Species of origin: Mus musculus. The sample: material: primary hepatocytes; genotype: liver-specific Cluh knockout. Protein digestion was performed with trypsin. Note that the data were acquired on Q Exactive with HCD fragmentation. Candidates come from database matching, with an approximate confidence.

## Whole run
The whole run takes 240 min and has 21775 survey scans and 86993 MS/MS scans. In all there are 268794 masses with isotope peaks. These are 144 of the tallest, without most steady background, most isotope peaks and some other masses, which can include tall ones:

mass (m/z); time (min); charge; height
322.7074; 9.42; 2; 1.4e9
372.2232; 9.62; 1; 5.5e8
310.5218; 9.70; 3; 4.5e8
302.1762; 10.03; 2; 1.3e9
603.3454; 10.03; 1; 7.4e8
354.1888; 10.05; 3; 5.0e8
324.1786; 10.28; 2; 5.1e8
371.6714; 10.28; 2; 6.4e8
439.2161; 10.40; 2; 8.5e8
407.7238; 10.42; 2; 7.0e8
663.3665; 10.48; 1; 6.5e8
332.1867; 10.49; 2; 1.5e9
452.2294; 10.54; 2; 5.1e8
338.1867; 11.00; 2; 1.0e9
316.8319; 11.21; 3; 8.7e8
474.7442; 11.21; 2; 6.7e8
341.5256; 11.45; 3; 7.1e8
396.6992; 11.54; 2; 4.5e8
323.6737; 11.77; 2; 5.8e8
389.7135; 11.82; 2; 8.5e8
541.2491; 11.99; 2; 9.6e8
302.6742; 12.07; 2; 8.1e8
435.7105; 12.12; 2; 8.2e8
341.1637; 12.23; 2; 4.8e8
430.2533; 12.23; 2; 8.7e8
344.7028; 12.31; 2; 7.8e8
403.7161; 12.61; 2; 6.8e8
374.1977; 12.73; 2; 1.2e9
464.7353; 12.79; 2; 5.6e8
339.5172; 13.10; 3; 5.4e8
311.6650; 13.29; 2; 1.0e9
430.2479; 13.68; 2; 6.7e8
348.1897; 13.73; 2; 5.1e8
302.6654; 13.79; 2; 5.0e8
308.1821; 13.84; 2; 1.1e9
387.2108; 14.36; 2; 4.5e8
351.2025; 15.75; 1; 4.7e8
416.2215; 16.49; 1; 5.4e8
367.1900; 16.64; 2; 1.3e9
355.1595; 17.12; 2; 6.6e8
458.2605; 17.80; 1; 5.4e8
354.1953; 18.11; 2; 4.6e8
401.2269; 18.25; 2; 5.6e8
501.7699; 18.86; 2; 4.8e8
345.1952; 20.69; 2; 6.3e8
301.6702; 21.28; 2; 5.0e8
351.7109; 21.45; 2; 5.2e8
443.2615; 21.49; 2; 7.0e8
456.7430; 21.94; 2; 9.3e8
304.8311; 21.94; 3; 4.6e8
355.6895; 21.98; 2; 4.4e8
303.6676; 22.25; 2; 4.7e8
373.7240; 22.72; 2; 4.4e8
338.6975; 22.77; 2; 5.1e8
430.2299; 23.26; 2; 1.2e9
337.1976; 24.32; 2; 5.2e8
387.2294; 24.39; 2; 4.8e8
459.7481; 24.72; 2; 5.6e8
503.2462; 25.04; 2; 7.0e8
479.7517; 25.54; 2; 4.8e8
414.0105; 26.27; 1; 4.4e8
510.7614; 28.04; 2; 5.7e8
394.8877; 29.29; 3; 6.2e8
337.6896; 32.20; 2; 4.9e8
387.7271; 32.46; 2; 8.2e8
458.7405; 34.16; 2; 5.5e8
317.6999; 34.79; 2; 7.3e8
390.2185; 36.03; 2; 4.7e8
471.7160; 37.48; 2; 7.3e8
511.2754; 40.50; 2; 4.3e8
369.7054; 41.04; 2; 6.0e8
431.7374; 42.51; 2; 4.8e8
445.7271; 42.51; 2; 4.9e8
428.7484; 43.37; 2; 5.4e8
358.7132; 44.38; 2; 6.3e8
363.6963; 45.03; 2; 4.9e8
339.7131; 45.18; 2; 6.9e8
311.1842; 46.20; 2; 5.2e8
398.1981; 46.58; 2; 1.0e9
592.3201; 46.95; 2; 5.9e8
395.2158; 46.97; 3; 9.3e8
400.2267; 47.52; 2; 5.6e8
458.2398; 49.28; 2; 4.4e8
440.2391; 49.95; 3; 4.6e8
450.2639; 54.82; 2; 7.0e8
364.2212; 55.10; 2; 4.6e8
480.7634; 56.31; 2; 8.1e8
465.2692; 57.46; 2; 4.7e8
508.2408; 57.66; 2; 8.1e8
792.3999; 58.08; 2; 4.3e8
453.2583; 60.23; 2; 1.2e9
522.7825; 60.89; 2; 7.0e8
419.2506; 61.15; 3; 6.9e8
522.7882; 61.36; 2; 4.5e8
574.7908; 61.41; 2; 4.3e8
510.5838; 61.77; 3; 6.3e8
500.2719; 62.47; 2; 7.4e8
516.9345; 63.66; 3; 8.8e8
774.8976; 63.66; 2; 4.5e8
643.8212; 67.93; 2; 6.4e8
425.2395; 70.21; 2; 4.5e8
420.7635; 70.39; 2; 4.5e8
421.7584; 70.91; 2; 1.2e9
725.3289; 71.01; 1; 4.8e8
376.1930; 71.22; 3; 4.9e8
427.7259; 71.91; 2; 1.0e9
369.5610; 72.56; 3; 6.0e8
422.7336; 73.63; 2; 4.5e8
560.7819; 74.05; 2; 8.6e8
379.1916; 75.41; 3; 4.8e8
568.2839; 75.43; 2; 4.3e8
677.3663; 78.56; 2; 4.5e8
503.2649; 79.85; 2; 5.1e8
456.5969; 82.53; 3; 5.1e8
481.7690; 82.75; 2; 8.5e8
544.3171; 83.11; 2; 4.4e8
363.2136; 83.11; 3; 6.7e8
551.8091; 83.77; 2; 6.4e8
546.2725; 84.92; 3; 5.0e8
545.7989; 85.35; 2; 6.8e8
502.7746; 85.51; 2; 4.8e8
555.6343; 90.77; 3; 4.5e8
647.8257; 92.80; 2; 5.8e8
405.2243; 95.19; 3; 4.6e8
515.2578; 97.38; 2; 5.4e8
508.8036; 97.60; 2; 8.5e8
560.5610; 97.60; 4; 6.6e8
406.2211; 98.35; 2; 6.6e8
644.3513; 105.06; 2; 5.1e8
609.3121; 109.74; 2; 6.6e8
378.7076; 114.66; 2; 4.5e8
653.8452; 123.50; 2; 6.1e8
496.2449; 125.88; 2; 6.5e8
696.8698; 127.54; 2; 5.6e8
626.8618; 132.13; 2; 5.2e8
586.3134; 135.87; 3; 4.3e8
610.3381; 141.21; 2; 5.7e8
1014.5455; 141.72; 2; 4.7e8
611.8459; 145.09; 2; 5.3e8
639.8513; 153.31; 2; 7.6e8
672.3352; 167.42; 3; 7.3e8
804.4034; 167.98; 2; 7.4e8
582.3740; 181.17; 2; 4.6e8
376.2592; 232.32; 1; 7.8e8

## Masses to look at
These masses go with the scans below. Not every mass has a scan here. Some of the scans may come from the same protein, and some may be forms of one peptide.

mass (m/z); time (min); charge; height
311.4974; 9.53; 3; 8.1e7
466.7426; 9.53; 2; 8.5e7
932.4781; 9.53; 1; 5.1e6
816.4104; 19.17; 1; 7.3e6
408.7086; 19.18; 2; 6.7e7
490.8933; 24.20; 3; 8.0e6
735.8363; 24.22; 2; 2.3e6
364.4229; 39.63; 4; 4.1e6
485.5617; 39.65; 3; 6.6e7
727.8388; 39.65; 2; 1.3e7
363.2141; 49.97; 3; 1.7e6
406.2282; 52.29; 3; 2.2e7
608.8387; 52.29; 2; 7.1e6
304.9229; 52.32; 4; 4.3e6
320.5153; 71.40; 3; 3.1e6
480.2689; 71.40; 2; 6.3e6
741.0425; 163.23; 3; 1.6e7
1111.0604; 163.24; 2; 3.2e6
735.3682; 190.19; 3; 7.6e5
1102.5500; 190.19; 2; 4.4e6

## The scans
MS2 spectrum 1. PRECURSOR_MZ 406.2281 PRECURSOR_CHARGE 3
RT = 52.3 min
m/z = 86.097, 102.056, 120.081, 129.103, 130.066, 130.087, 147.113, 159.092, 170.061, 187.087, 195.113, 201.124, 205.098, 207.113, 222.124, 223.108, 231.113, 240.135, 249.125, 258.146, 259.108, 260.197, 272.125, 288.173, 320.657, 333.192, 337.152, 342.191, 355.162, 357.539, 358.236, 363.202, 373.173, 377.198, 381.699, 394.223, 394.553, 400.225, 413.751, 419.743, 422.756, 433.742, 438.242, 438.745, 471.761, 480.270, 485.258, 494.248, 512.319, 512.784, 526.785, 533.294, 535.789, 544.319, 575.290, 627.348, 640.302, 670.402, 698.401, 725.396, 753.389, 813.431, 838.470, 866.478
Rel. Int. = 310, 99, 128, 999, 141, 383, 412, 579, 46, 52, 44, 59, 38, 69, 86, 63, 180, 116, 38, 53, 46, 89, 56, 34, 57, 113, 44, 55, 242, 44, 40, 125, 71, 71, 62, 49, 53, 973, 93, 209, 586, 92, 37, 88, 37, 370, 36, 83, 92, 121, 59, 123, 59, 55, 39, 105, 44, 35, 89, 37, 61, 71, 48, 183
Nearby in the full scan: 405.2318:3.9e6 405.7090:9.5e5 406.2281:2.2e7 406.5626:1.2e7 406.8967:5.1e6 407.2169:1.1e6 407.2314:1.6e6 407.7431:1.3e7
Top candidate: EKDERILWK - very high
Peak assignments: imm. L/I (86.10), a1 (102.06), y1-H2O (129.10), y1-NH3 (130.09), y1 (147.11), imm. W (159.09), b3 2+ (187.09), b2-H2O (240.14), b2 (258.15), b5-H2O 2+ (320.66), y2 (333.19), b3-H2O (355.16), y5 2+ (358.24), b3 (373.17), b6-H2O 2+ (377.20), p-H2O 3+ (400.23), y6-H2O 2+ (413.75), y6 2+ (422.76), b7-H2O 2+ (433.74), y7-NH3 2+ (471.76), y7 2+ (480.27), int ERIL (512.32), b8-H2O 2+ (526.79), b8 2+ (535.79), y8 2+ (544.32), b5-H2O (640.30), b6-H2O (753.39), b7-H2O (866.48)

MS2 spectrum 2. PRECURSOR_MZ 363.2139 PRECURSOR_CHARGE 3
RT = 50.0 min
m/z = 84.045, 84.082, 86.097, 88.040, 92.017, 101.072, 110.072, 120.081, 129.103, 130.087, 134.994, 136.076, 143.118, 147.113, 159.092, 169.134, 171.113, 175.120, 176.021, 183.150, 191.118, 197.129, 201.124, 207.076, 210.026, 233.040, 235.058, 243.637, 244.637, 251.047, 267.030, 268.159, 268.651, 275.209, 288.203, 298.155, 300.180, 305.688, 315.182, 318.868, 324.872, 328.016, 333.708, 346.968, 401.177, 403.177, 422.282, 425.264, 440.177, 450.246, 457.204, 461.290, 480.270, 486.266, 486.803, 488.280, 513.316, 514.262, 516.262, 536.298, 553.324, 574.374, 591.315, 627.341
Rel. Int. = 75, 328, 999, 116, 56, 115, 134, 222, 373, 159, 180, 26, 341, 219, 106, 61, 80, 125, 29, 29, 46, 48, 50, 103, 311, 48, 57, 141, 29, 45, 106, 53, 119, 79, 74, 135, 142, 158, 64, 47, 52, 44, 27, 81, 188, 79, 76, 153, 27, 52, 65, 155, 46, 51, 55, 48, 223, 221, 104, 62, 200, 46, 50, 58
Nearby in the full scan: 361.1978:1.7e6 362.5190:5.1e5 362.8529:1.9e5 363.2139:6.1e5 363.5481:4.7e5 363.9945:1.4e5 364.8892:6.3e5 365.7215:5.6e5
Top candidate: DERILWKK - very high
Peak assignments: imm. E-H2O (84.05), imm. K-NH3 (84.08), imm. L/I (86.10), a1 (88.04), y1-H2O (129.10), y1-NH3 (130.09), y1 (147.11), imm. W (159.09), y2 (275.21), y7 3+ (324.87), b3 (401.18), y6 2+ (422.28), y3 (461.29), a4 (486.27), y7 2+ (486.80), b4 (514.26), y4 (574.37), b5 (627.34)

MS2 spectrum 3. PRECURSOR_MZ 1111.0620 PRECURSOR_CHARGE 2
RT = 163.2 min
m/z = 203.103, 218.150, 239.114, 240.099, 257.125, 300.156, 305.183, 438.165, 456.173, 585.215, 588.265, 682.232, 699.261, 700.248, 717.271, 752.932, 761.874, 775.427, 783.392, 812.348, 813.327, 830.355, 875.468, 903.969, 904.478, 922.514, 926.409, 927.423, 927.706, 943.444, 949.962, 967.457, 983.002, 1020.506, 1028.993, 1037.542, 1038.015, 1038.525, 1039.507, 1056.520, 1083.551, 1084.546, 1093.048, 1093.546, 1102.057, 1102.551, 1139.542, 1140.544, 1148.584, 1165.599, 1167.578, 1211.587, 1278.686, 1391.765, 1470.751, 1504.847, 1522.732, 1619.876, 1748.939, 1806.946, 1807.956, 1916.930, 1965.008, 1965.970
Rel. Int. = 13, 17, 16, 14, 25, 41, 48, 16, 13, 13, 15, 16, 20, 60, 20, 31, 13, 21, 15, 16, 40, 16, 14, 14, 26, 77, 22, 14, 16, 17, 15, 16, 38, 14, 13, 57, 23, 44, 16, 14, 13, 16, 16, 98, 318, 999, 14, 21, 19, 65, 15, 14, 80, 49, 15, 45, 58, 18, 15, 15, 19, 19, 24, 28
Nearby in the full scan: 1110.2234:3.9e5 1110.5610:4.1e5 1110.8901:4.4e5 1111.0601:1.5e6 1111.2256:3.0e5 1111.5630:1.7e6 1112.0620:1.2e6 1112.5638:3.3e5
Top candidate: QQSEEDLLLQDFSRNLSAK - very high
Peak assignments: y2 (218.15), b2-H2O (239.11), b2-NH3 (240.10), b2 (257.13), y3 (305.18), b4-NH3 (456.17), b5-NH3 (585.22), b6-H2O (699.26), b6-NH3 (700.25), b6 (717.27), y13 2+ (752.93), b7-H2O (812.35), b7-NH3 (813.33), b7 (830.36), y8 (922.51), b8-NH3 (926.41), b8 (943.44), b16-H2O 2+ (949.96), y17 2+ (983.00), y9-NH3 (1020.51), b18-H2O 2+ (1028.99), y9 (1037.54), b18 2+ (1038.02), b9-H2O (1038.53), b9-NH3 (1039.51), b9 (1056.52), p-H2O 2+ (1102.06), p-NH3 2+ (1102.55), y10-NH3 (1148.58), y10 (1165.60), y11 (1278.69), y12 (1391.77), y13 (1504.85), y14 (1619.88), y15 (1748.94), b16 (1916.93), y17 (1965.01)

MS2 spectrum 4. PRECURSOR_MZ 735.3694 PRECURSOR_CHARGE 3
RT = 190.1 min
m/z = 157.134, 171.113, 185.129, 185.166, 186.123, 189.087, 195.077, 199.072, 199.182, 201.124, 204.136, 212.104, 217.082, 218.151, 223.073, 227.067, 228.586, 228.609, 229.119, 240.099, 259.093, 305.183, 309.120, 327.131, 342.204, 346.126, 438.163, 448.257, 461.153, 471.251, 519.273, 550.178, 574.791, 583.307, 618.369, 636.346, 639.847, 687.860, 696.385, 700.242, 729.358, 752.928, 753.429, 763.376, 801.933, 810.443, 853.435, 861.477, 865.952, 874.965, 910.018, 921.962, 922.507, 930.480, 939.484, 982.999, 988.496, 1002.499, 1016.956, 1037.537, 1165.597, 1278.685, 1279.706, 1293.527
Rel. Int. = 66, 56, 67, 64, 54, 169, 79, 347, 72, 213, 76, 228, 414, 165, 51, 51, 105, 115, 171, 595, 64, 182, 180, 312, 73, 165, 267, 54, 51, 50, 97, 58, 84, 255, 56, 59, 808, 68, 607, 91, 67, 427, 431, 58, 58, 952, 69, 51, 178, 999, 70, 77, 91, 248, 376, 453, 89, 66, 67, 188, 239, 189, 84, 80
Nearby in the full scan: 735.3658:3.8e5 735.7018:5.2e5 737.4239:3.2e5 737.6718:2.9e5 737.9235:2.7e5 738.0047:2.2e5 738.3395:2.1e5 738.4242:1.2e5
Against scan 3, this peptide measures about 17.02 Da lighter. Recurring here: that scan's y2, y3, y8, y9, y10, y11, y13 2+ and y17 2+. Moved by the same mass: scan 3's b2 to 240.10, b6 to 700.24.
Top candidate: (pyro)-QQSEEDLLLQDFSRNLSAK - very high
Peak assignments: int SE-CO (189.09), int SE-H2O (199.07), y2-NH3 (201.12), a2 (212.10), int SE (217.08), y2 (218.15), b2-NH3 (223.07), int DL (229.12), b2 (240.10), int EE (259.09), y3 (305.18), b3-H2O (309.12), b3 (327.13), int DLL (342.20), int SEE (346.13), b4-H2O (438.16), int SEED (461.15), y9 2+ (519.27), y10-NH3 2+ (574.79), y10 2+ (583.31), y11 2+ (639.85), y12 2+ (696.39), b6 (700.24), p-H2O 3+ (729.36), y13 2+ (752.93), y13 2+ isotope (753.43), y14-NH3 2+ (801.93), y14 2+ (810.44), y15-H2O 2+ (865.95), y15 2+ (874.97), y8 (922.51), y16-H2O 2+ (930.48), y16 2+ (939.48), y17 2+ (983.00), y9 (1037.54), y10 (1165.60), y11 (1278.69)

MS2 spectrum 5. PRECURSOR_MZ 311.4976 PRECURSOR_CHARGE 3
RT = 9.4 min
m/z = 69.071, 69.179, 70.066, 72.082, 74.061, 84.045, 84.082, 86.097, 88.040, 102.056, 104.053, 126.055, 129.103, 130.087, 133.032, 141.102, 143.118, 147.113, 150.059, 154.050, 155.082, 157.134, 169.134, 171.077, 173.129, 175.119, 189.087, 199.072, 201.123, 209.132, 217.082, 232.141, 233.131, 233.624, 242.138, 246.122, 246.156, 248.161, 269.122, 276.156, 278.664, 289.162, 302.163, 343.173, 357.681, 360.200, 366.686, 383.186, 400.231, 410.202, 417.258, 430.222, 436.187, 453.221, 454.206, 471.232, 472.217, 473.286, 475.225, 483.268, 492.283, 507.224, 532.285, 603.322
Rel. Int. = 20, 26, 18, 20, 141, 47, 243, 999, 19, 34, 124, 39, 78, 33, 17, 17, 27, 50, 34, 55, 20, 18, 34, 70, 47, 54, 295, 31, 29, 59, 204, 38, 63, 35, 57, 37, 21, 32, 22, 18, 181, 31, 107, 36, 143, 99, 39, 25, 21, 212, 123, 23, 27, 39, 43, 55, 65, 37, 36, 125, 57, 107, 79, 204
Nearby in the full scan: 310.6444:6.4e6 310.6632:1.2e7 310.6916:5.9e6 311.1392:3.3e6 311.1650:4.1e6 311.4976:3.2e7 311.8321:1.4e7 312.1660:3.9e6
Top candidate: LSEADNRK - very high
Peak assignments: y1 2+ (74.06), imm. E-H2O (84.05), imm. K-NH3 (84.08), imm. L/I (86.10), imm. D (88.04), imm. E (102.06), y1-H2O (129.10), y1-NH3 (130.09), y1 (147.11), a2 (173.13), int SE-CO (189.09), int SE-H2O (199.07), b2 (201.12), y3 2+ (209.13), int SE (217.08), y5 2+ (302.16), y6-H2O 2+ (357.68), y6 2+ (366.69), y3-NH3 (400.23), y7 2+ (410.20), y3 (417.26), y4 (532.29), y5 (603.32)

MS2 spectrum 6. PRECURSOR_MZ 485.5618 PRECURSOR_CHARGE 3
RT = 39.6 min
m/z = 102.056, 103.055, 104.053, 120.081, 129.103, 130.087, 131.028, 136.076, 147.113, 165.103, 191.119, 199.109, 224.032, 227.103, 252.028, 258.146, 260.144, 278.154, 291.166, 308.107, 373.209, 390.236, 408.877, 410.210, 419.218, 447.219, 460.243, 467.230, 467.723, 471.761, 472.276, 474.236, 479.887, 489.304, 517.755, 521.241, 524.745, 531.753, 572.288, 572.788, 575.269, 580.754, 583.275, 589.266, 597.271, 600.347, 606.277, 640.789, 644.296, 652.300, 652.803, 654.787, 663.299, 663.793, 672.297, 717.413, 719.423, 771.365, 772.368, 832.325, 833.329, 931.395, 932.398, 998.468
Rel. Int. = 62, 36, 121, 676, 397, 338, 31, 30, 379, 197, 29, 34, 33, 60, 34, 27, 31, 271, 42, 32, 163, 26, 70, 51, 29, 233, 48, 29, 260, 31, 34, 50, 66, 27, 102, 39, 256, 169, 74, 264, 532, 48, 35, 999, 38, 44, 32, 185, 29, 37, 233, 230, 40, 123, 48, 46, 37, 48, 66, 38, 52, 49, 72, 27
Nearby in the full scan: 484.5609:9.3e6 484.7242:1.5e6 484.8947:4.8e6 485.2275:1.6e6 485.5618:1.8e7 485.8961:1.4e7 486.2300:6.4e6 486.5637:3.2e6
Top candidate: DDRIRYDNEMK - very high
Peak assignments: imm. E (102.06), imm. M (104.05), y1-H2O (129.10), y1-NH3 (130.09), imm. Y (136.08), y1 (147.11), y2-H2O (260.14), y2 (278.15), y9 3+ (408.88), b6 2+ (410.21), y10 3+ (447.22), b7 2+ (467.72), p-NH3 3+ (479.89), y4 (521.24), b8 2+ (524.75), b9-NH3 2+ (580.75), b9 2+ (589.27), b10 2+ (654.79)

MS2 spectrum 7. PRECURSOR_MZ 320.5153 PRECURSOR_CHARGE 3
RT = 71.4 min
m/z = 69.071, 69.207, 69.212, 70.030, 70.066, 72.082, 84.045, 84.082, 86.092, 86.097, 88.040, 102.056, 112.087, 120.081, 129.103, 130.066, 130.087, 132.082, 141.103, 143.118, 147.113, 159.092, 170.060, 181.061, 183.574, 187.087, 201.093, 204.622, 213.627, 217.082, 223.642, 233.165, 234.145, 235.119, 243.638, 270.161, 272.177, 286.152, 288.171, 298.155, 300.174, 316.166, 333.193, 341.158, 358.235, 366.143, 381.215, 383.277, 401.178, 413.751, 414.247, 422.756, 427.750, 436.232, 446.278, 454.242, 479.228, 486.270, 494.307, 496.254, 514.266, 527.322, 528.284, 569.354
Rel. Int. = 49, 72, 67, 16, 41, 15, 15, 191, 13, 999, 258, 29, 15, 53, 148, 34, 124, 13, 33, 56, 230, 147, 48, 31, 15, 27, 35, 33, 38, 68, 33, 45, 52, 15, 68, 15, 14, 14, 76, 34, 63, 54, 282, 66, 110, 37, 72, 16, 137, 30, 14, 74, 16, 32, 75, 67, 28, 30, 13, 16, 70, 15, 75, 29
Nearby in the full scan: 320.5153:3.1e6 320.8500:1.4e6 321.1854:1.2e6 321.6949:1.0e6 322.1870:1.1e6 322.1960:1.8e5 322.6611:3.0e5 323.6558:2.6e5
Relative to scan 2, this peptide measures about 128.10 Da lighter. Shared peaks include that scan's b3, b4 and y1. Shifted by that mass, divided by the ion's charge: that scan's y3 to 333.19 (y2 here), y4 to 446.28 (y3 here), y6 2+ to 358.24 (y5 2+ here), y7 2+ to 422.76 (y6 2+ here).
Top candidate: DERILWK - very high
Peak assignments: imm. E-H2O (84.05), imm. K-NH3 (84.08), imm. L/I (86.10), a1 (88.04), imm. E (102.06), imm. R-NH3 (112.09), y1-H2O (129.10), y1-NH3 (130.09), y1 (147.11), imm. W (159.09), b3 2+ (201.09), a2 (217.08), y3 2+ (223.64), int LW-CO (272.18), int ER (286.15), int LW (300.17), y2-NH3 (316.17), y2 (333.19), y5 2+ (358.24), int RIL (383.28), b3 (401.18), y6-H2O 2+ (413.75), y6-NH3 2+ (414.25), y6 2+ (422.76), y3 (446.28), a4 (486.27), b4-H2O (496.25), b4 (514.27), int RILW (569.35)

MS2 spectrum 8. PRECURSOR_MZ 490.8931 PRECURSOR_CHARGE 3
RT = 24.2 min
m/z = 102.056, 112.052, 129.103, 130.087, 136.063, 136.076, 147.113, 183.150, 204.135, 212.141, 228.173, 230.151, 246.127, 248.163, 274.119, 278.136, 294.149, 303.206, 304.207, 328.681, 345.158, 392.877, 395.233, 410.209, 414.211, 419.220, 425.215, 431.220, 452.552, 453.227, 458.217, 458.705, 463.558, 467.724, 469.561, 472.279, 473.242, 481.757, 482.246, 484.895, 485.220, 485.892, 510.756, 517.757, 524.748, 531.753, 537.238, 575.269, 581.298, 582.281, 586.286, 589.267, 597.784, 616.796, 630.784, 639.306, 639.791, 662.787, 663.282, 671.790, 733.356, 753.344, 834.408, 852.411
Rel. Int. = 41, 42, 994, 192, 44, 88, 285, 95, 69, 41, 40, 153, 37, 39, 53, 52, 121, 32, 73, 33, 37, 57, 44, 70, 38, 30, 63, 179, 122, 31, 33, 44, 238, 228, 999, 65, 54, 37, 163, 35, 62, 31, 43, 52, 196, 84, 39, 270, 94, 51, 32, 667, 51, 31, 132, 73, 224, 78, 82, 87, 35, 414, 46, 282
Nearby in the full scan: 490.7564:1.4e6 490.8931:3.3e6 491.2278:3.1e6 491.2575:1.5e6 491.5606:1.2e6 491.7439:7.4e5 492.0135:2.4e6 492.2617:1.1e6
Relative to scan 6, the neutral mass is about 15.99 Da heavier. Shared peaks include that scan's b6 2+, b7 2+, b8 2+, b9 2+ and y1. Moved by the same mass, divided by the ion's charge: scan 6's b10 2+ to 662.79, y2 to 294.15, y4 to 537.24, y9 3+ to 414.21, y10 3+ to 452.55.
Top candidate: DDRIRYDNEM(ox)K - very high
Peak assignments: imm. E (102.06), y1-H2O (129.10), y1-NH3 (130.09), imm. Y (136.08), y1 (147.11), y2-CH4SO (230.15), y2 (294.15), b5 2+ (328.68), b6 2+ (410.21), y9 3+ (414.21), y10 3+ (452.55), b7 2+ (467.72), p-CH4SO 3+ (469.56), p-H2O 3+ (484.90), p-NH3 3+ (485.22), b8 2+ (524.75), y4 (537.24), b9 2+ (589.27), b10 2+ (662.79)

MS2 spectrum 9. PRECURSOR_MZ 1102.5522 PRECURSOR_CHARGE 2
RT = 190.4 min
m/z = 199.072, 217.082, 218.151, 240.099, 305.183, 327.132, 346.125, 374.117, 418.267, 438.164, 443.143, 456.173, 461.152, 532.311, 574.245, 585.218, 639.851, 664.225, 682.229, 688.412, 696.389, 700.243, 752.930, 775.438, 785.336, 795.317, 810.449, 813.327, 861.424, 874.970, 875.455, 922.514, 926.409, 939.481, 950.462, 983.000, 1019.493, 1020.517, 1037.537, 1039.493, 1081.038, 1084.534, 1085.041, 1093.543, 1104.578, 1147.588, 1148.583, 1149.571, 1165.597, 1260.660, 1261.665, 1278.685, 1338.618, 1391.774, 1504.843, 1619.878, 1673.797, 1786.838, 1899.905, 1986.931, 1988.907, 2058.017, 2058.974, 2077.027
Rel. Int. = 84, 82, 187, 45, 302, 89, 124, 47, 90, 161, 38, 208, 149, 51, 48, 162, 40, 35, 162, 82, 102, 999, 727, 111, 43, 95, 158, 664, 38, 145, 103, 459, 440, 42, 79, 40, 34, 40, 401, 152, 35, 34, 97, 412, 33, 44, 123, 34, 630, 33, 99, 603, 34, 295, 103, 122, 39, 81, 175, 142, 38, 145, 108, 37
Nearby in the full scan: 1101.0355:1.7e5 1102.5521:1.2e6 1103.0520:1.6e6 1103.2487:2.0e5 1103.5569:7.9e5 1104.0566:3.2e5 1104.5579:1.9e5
The same neutral mass as scan 4, at another charge and at about the same time. Recurring here: that scan's y11, y11 2+, y12 2+, y13 2+, y14 2+, y15 2+, y16 2+ and y17 2+.
Top candidate: (pyro)-QQSEEDLLLQDFSRNLSAK - high
Peak assignments: int SE-H2O (199.07), int SE (217.08), y2 (218.15), b2 (240.10), y3 (305.18), b3 (327.13), int SEE (346.13), y4 (418.27), b4-H2O (438.16), b4 (456.17), int SEED (461.15), y5 (532.31), b5 (585.22), y11 2+ (639.85), b6-H2O (682.23), y6 (688.41), y12 2+ (696.39), b6 (700.24), y13 2+ (752.93), y7 (775.44), a7 (785.34), b7-H2O (795.32), y14 2+ (810.45), b7 (813.33), y15 2+ (874.97), y8 (922.51), b8 (926.41), y16 2+ (939.48), b16 2+ (950.46), y17 2+ (983.00), y9-NH3 (1020.52), y9 (1037.54), b9 (1039.49), p-H2O 2+ (1093.54), y10-H2O (1147.59), y10-NH3 (1148.58), y10 (1165.60), y11-H2O (1260.66), y11-NH3 (1261.67), y11 (1278.69), y12 (1391.77), y13 (1504.84), y14 (1619.88), b15 (1786.84), b16 (1899.91), b17 (1986.93)

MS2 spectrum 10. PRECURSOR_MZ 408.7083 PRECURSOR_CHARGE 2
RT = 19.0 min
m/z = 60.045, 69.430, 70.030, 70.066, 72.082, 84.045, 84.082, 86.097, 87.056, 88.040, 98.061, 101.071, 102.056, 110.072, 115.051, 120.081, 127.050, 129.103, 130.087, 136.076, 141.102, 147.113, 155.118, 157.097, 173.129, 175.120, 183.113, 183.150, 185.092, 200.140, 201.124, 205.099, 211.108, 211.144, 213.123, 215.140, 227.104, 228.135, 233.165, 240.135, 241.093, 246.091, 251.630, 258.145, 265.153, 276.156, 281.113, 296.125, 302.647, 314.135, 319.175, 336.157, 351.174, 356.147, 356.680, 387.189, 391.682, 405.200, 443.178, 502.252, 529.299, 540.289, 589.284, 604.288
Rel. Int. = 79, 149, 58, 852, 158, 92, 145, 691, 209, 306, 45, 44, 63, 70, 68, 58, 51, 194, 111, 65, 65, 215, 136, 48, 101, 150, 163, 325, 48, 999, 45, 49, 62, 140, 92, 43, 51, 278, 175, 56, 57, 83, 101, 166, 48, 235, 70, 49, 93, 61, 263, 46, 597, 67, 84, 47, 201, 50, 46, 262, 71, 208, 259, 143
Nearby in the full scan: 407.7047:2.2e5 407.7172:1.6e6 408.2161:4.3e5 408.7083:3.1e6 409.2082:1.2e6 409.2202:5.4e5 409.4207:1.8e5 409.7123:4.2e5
Top candidate: NLSPEEK - high; or NISPEEK - very low
These differ only by I and L, which have the same mass.
Peak assignments for the first candidate: imm. S (60.05), imm. P (70.07), imm. E-H2O (84.05), imm. K-NH3 (84.08), imm. L/I (86.10), a1 (87.06), imm. E (102.06), y1-H2O (129.10), y1-NH3 (130.09), y1 (147.11), int SP-CO (157.10), int LS-CO (173.13), int LS-H2O (183.11), int SP (185.09), a2 (200.14), int LS (201.12), b2-NH3 (211.11), int PE (227.10), b2 (228.14), y4 2+ (251.63), y2-H2O (258.15), y2 (276.16), int SPE-H2O (296.13), int SPE (314.14), int PEE (356.15), y3-H2O (387.19), y3 (405.20), int SPEE (443.18), y4 (502.25), y5 (589.28)

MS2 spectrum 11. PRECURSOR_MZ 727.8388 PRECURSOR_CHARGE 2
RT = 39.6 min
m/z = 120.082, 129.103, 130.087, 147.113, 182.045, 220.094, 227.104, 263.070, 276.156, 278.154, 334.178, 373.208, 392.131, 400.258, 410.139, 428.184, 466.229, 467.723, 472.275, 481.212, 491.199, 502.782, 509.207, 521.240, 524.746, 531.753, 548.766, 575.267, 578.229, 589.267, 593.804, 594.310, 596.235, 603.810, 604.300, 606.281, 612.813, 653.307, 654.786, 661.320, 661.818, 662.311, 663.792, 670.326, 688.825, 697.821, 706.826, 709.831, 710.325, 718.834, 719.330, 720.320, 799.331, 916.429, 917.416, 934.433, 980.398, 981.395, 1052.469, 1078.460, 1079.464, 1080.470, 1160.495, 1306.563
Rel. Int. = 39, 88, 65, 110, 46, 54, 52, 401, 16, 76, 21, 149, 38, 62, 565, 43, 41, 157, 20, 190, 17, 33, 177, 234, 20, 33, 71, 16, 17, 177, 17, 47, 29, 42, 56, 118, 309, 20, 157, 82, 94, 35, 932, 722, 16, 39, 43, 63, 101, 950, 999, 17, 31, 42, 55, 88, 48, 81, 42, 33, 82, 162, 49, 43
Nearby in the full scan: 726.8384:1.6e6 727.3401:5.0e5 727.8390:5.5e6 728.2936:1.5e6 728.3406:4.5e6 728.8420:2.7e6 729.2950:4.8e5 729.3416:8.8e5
Same neutral mass as scan 6, in a different charge state and at about the same time. Recurring here: scan 6's b7 2+, b8 2+, b9 2+, b10 2+, y1, y2 and y4.
Top candidate: DDRIRYDNEMK - very high
Peak assignments: y1-H2O (129.10), y1-NH3 (130.09), y1 (147.11), y2 (278.15), b7 2+ (467.72), y4 (521.24), b8 2+ (524.75), b9 2+ (589.27), y9-H2O 2+ (603.81), y9-NH3 2+ (604.30), y9 2+ (612.81), b10 2+ (654.79), y10-H2O 2+ (661.32), y10-NH3 2+ (661.82), y10 2+ (670.33), p-H2O 2+ (718.83), p-NH3 2+ (719.33), y6 (799.33), b7-H2O (916.43), b7-NH3 (917.42), b7 (934.43), b9-NH3 (1160.50)

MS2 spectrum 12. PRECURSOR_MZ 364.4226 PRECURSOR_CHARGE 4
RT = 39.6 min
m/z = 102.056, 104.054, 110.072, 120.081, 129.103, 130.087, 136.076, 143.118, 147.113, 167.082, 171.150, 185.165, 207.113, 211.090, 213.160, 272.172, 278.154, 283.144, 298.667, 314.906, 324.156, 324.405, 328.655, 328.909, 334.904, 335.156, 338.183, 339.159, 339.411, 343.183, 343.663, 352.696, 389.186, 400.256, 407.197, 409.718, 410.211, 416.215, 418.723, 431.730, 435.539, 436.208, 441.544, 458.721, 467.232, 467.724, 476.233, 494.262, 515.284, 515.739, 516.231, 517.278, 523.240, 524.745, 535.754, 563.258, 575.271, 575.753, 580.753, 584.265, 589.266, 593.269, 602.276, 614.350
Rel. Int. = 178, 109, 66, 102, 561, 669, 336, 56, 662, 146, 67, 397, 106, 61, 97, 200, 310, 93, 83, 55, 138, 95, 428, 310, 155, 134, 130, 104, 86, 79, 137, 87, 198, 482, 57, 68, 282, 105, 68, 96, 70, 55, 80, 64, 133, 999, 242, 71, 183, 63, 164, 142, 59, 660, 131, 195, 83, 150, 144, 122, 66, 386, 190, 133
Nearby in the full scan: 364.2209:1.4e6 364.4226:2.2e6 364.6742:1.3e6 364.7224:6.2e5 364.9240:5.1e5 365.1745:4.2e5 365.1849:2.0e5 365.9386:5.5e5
The same neutral mass as scan 11, at another charge and at about the same time. The peaks in common include that scan's b7 2+, b8 2+, b9 2+, y1 and y2.
Top candidate: DDRIRYDNEMK - very high
Peak assignments: imm. E (102.06), imm. M (104.05), y1-H2O (129.10), y1-NH3 (130.09), imm. Y (136.08), y1 (147.11), y2 (278.15), y3-H2O (389.19), y3 (407.20), b6 2+ (410.21), b7-H2O 2+ (458.72), b7 2+ (467.72), b8-H2O 2+ (515.74), b8-NH3 2+ (516.23), b8 2+ (524.75), b9-NH3 2+ (580.75), b9 2+ (589.27)

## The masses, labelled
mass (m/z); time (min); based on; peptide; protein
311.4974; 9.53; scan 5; LSEADNRK; Ssr3
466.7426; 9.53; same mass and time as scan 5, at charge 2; LSEADNRK; Ssr3
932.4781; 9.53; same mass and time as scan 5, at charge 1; LSEADNRK; Ssr3
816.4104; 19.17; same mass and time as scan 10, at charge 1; NLSPEEK; Tfam (or a close relative)
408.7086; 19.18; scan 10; NLSPEEK; Tfam (or a close relative)
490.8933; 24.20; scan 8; DDRIRYDNEM(ox)K; Tfam
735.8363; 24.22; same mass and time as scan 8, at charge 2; DDRIRYDNEM(ox)K; Tfam
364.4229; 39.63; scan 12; DDRIRYDNEMK; Tfam
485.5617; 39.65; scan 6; DDRIRYDNEMK; Tfam
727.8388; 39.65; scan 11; DDRIRYDNEMK; Tfam
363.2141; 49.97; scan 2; DERILWKK; Ssr3
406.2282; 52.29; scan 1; EKDERILWK; Ssr3
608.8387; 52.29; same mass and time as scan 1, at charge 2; EKDERILWK; Ssr3
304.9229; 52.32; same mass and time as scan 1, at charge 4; EKDERILWK; Ssr3
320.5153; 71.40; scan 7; DERILWK; Ssr3
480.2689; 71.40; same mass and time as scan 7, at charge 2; DERILWK; Ssr3
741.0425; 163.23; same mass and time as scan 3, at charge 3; QQSEEDLLLQDFSRNLSAK; Ssr3
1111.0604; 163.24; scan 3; QQSEEDLLLQDFSRNLSAK; Ssr3
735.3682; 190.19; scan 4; (pyro)-QQSEEDLLLQDFSRNLSAK; Ssr3
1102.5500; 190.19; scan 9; (pyro)-QQSEEDLLLQDFSRNLSAK; Ssr3

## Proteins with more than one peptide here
- Scans 1, 2, 3, 4, 5, 7 and 9: 5 peptides of Translocon-associated protein subunit gamma (Ssr3, Q9DCF9). These scans cover residues 9-27, 104-111 and 116-125 of its 185 residues.
- Scans 6, 8, 10, 11 and 12: 2 peptides of Transcription factor A, mitochondrial (Tfam, P40630). These scans cover residues 190-196 and 205-215 of its 243 residues. 1 of the peptides could also come from a close relative.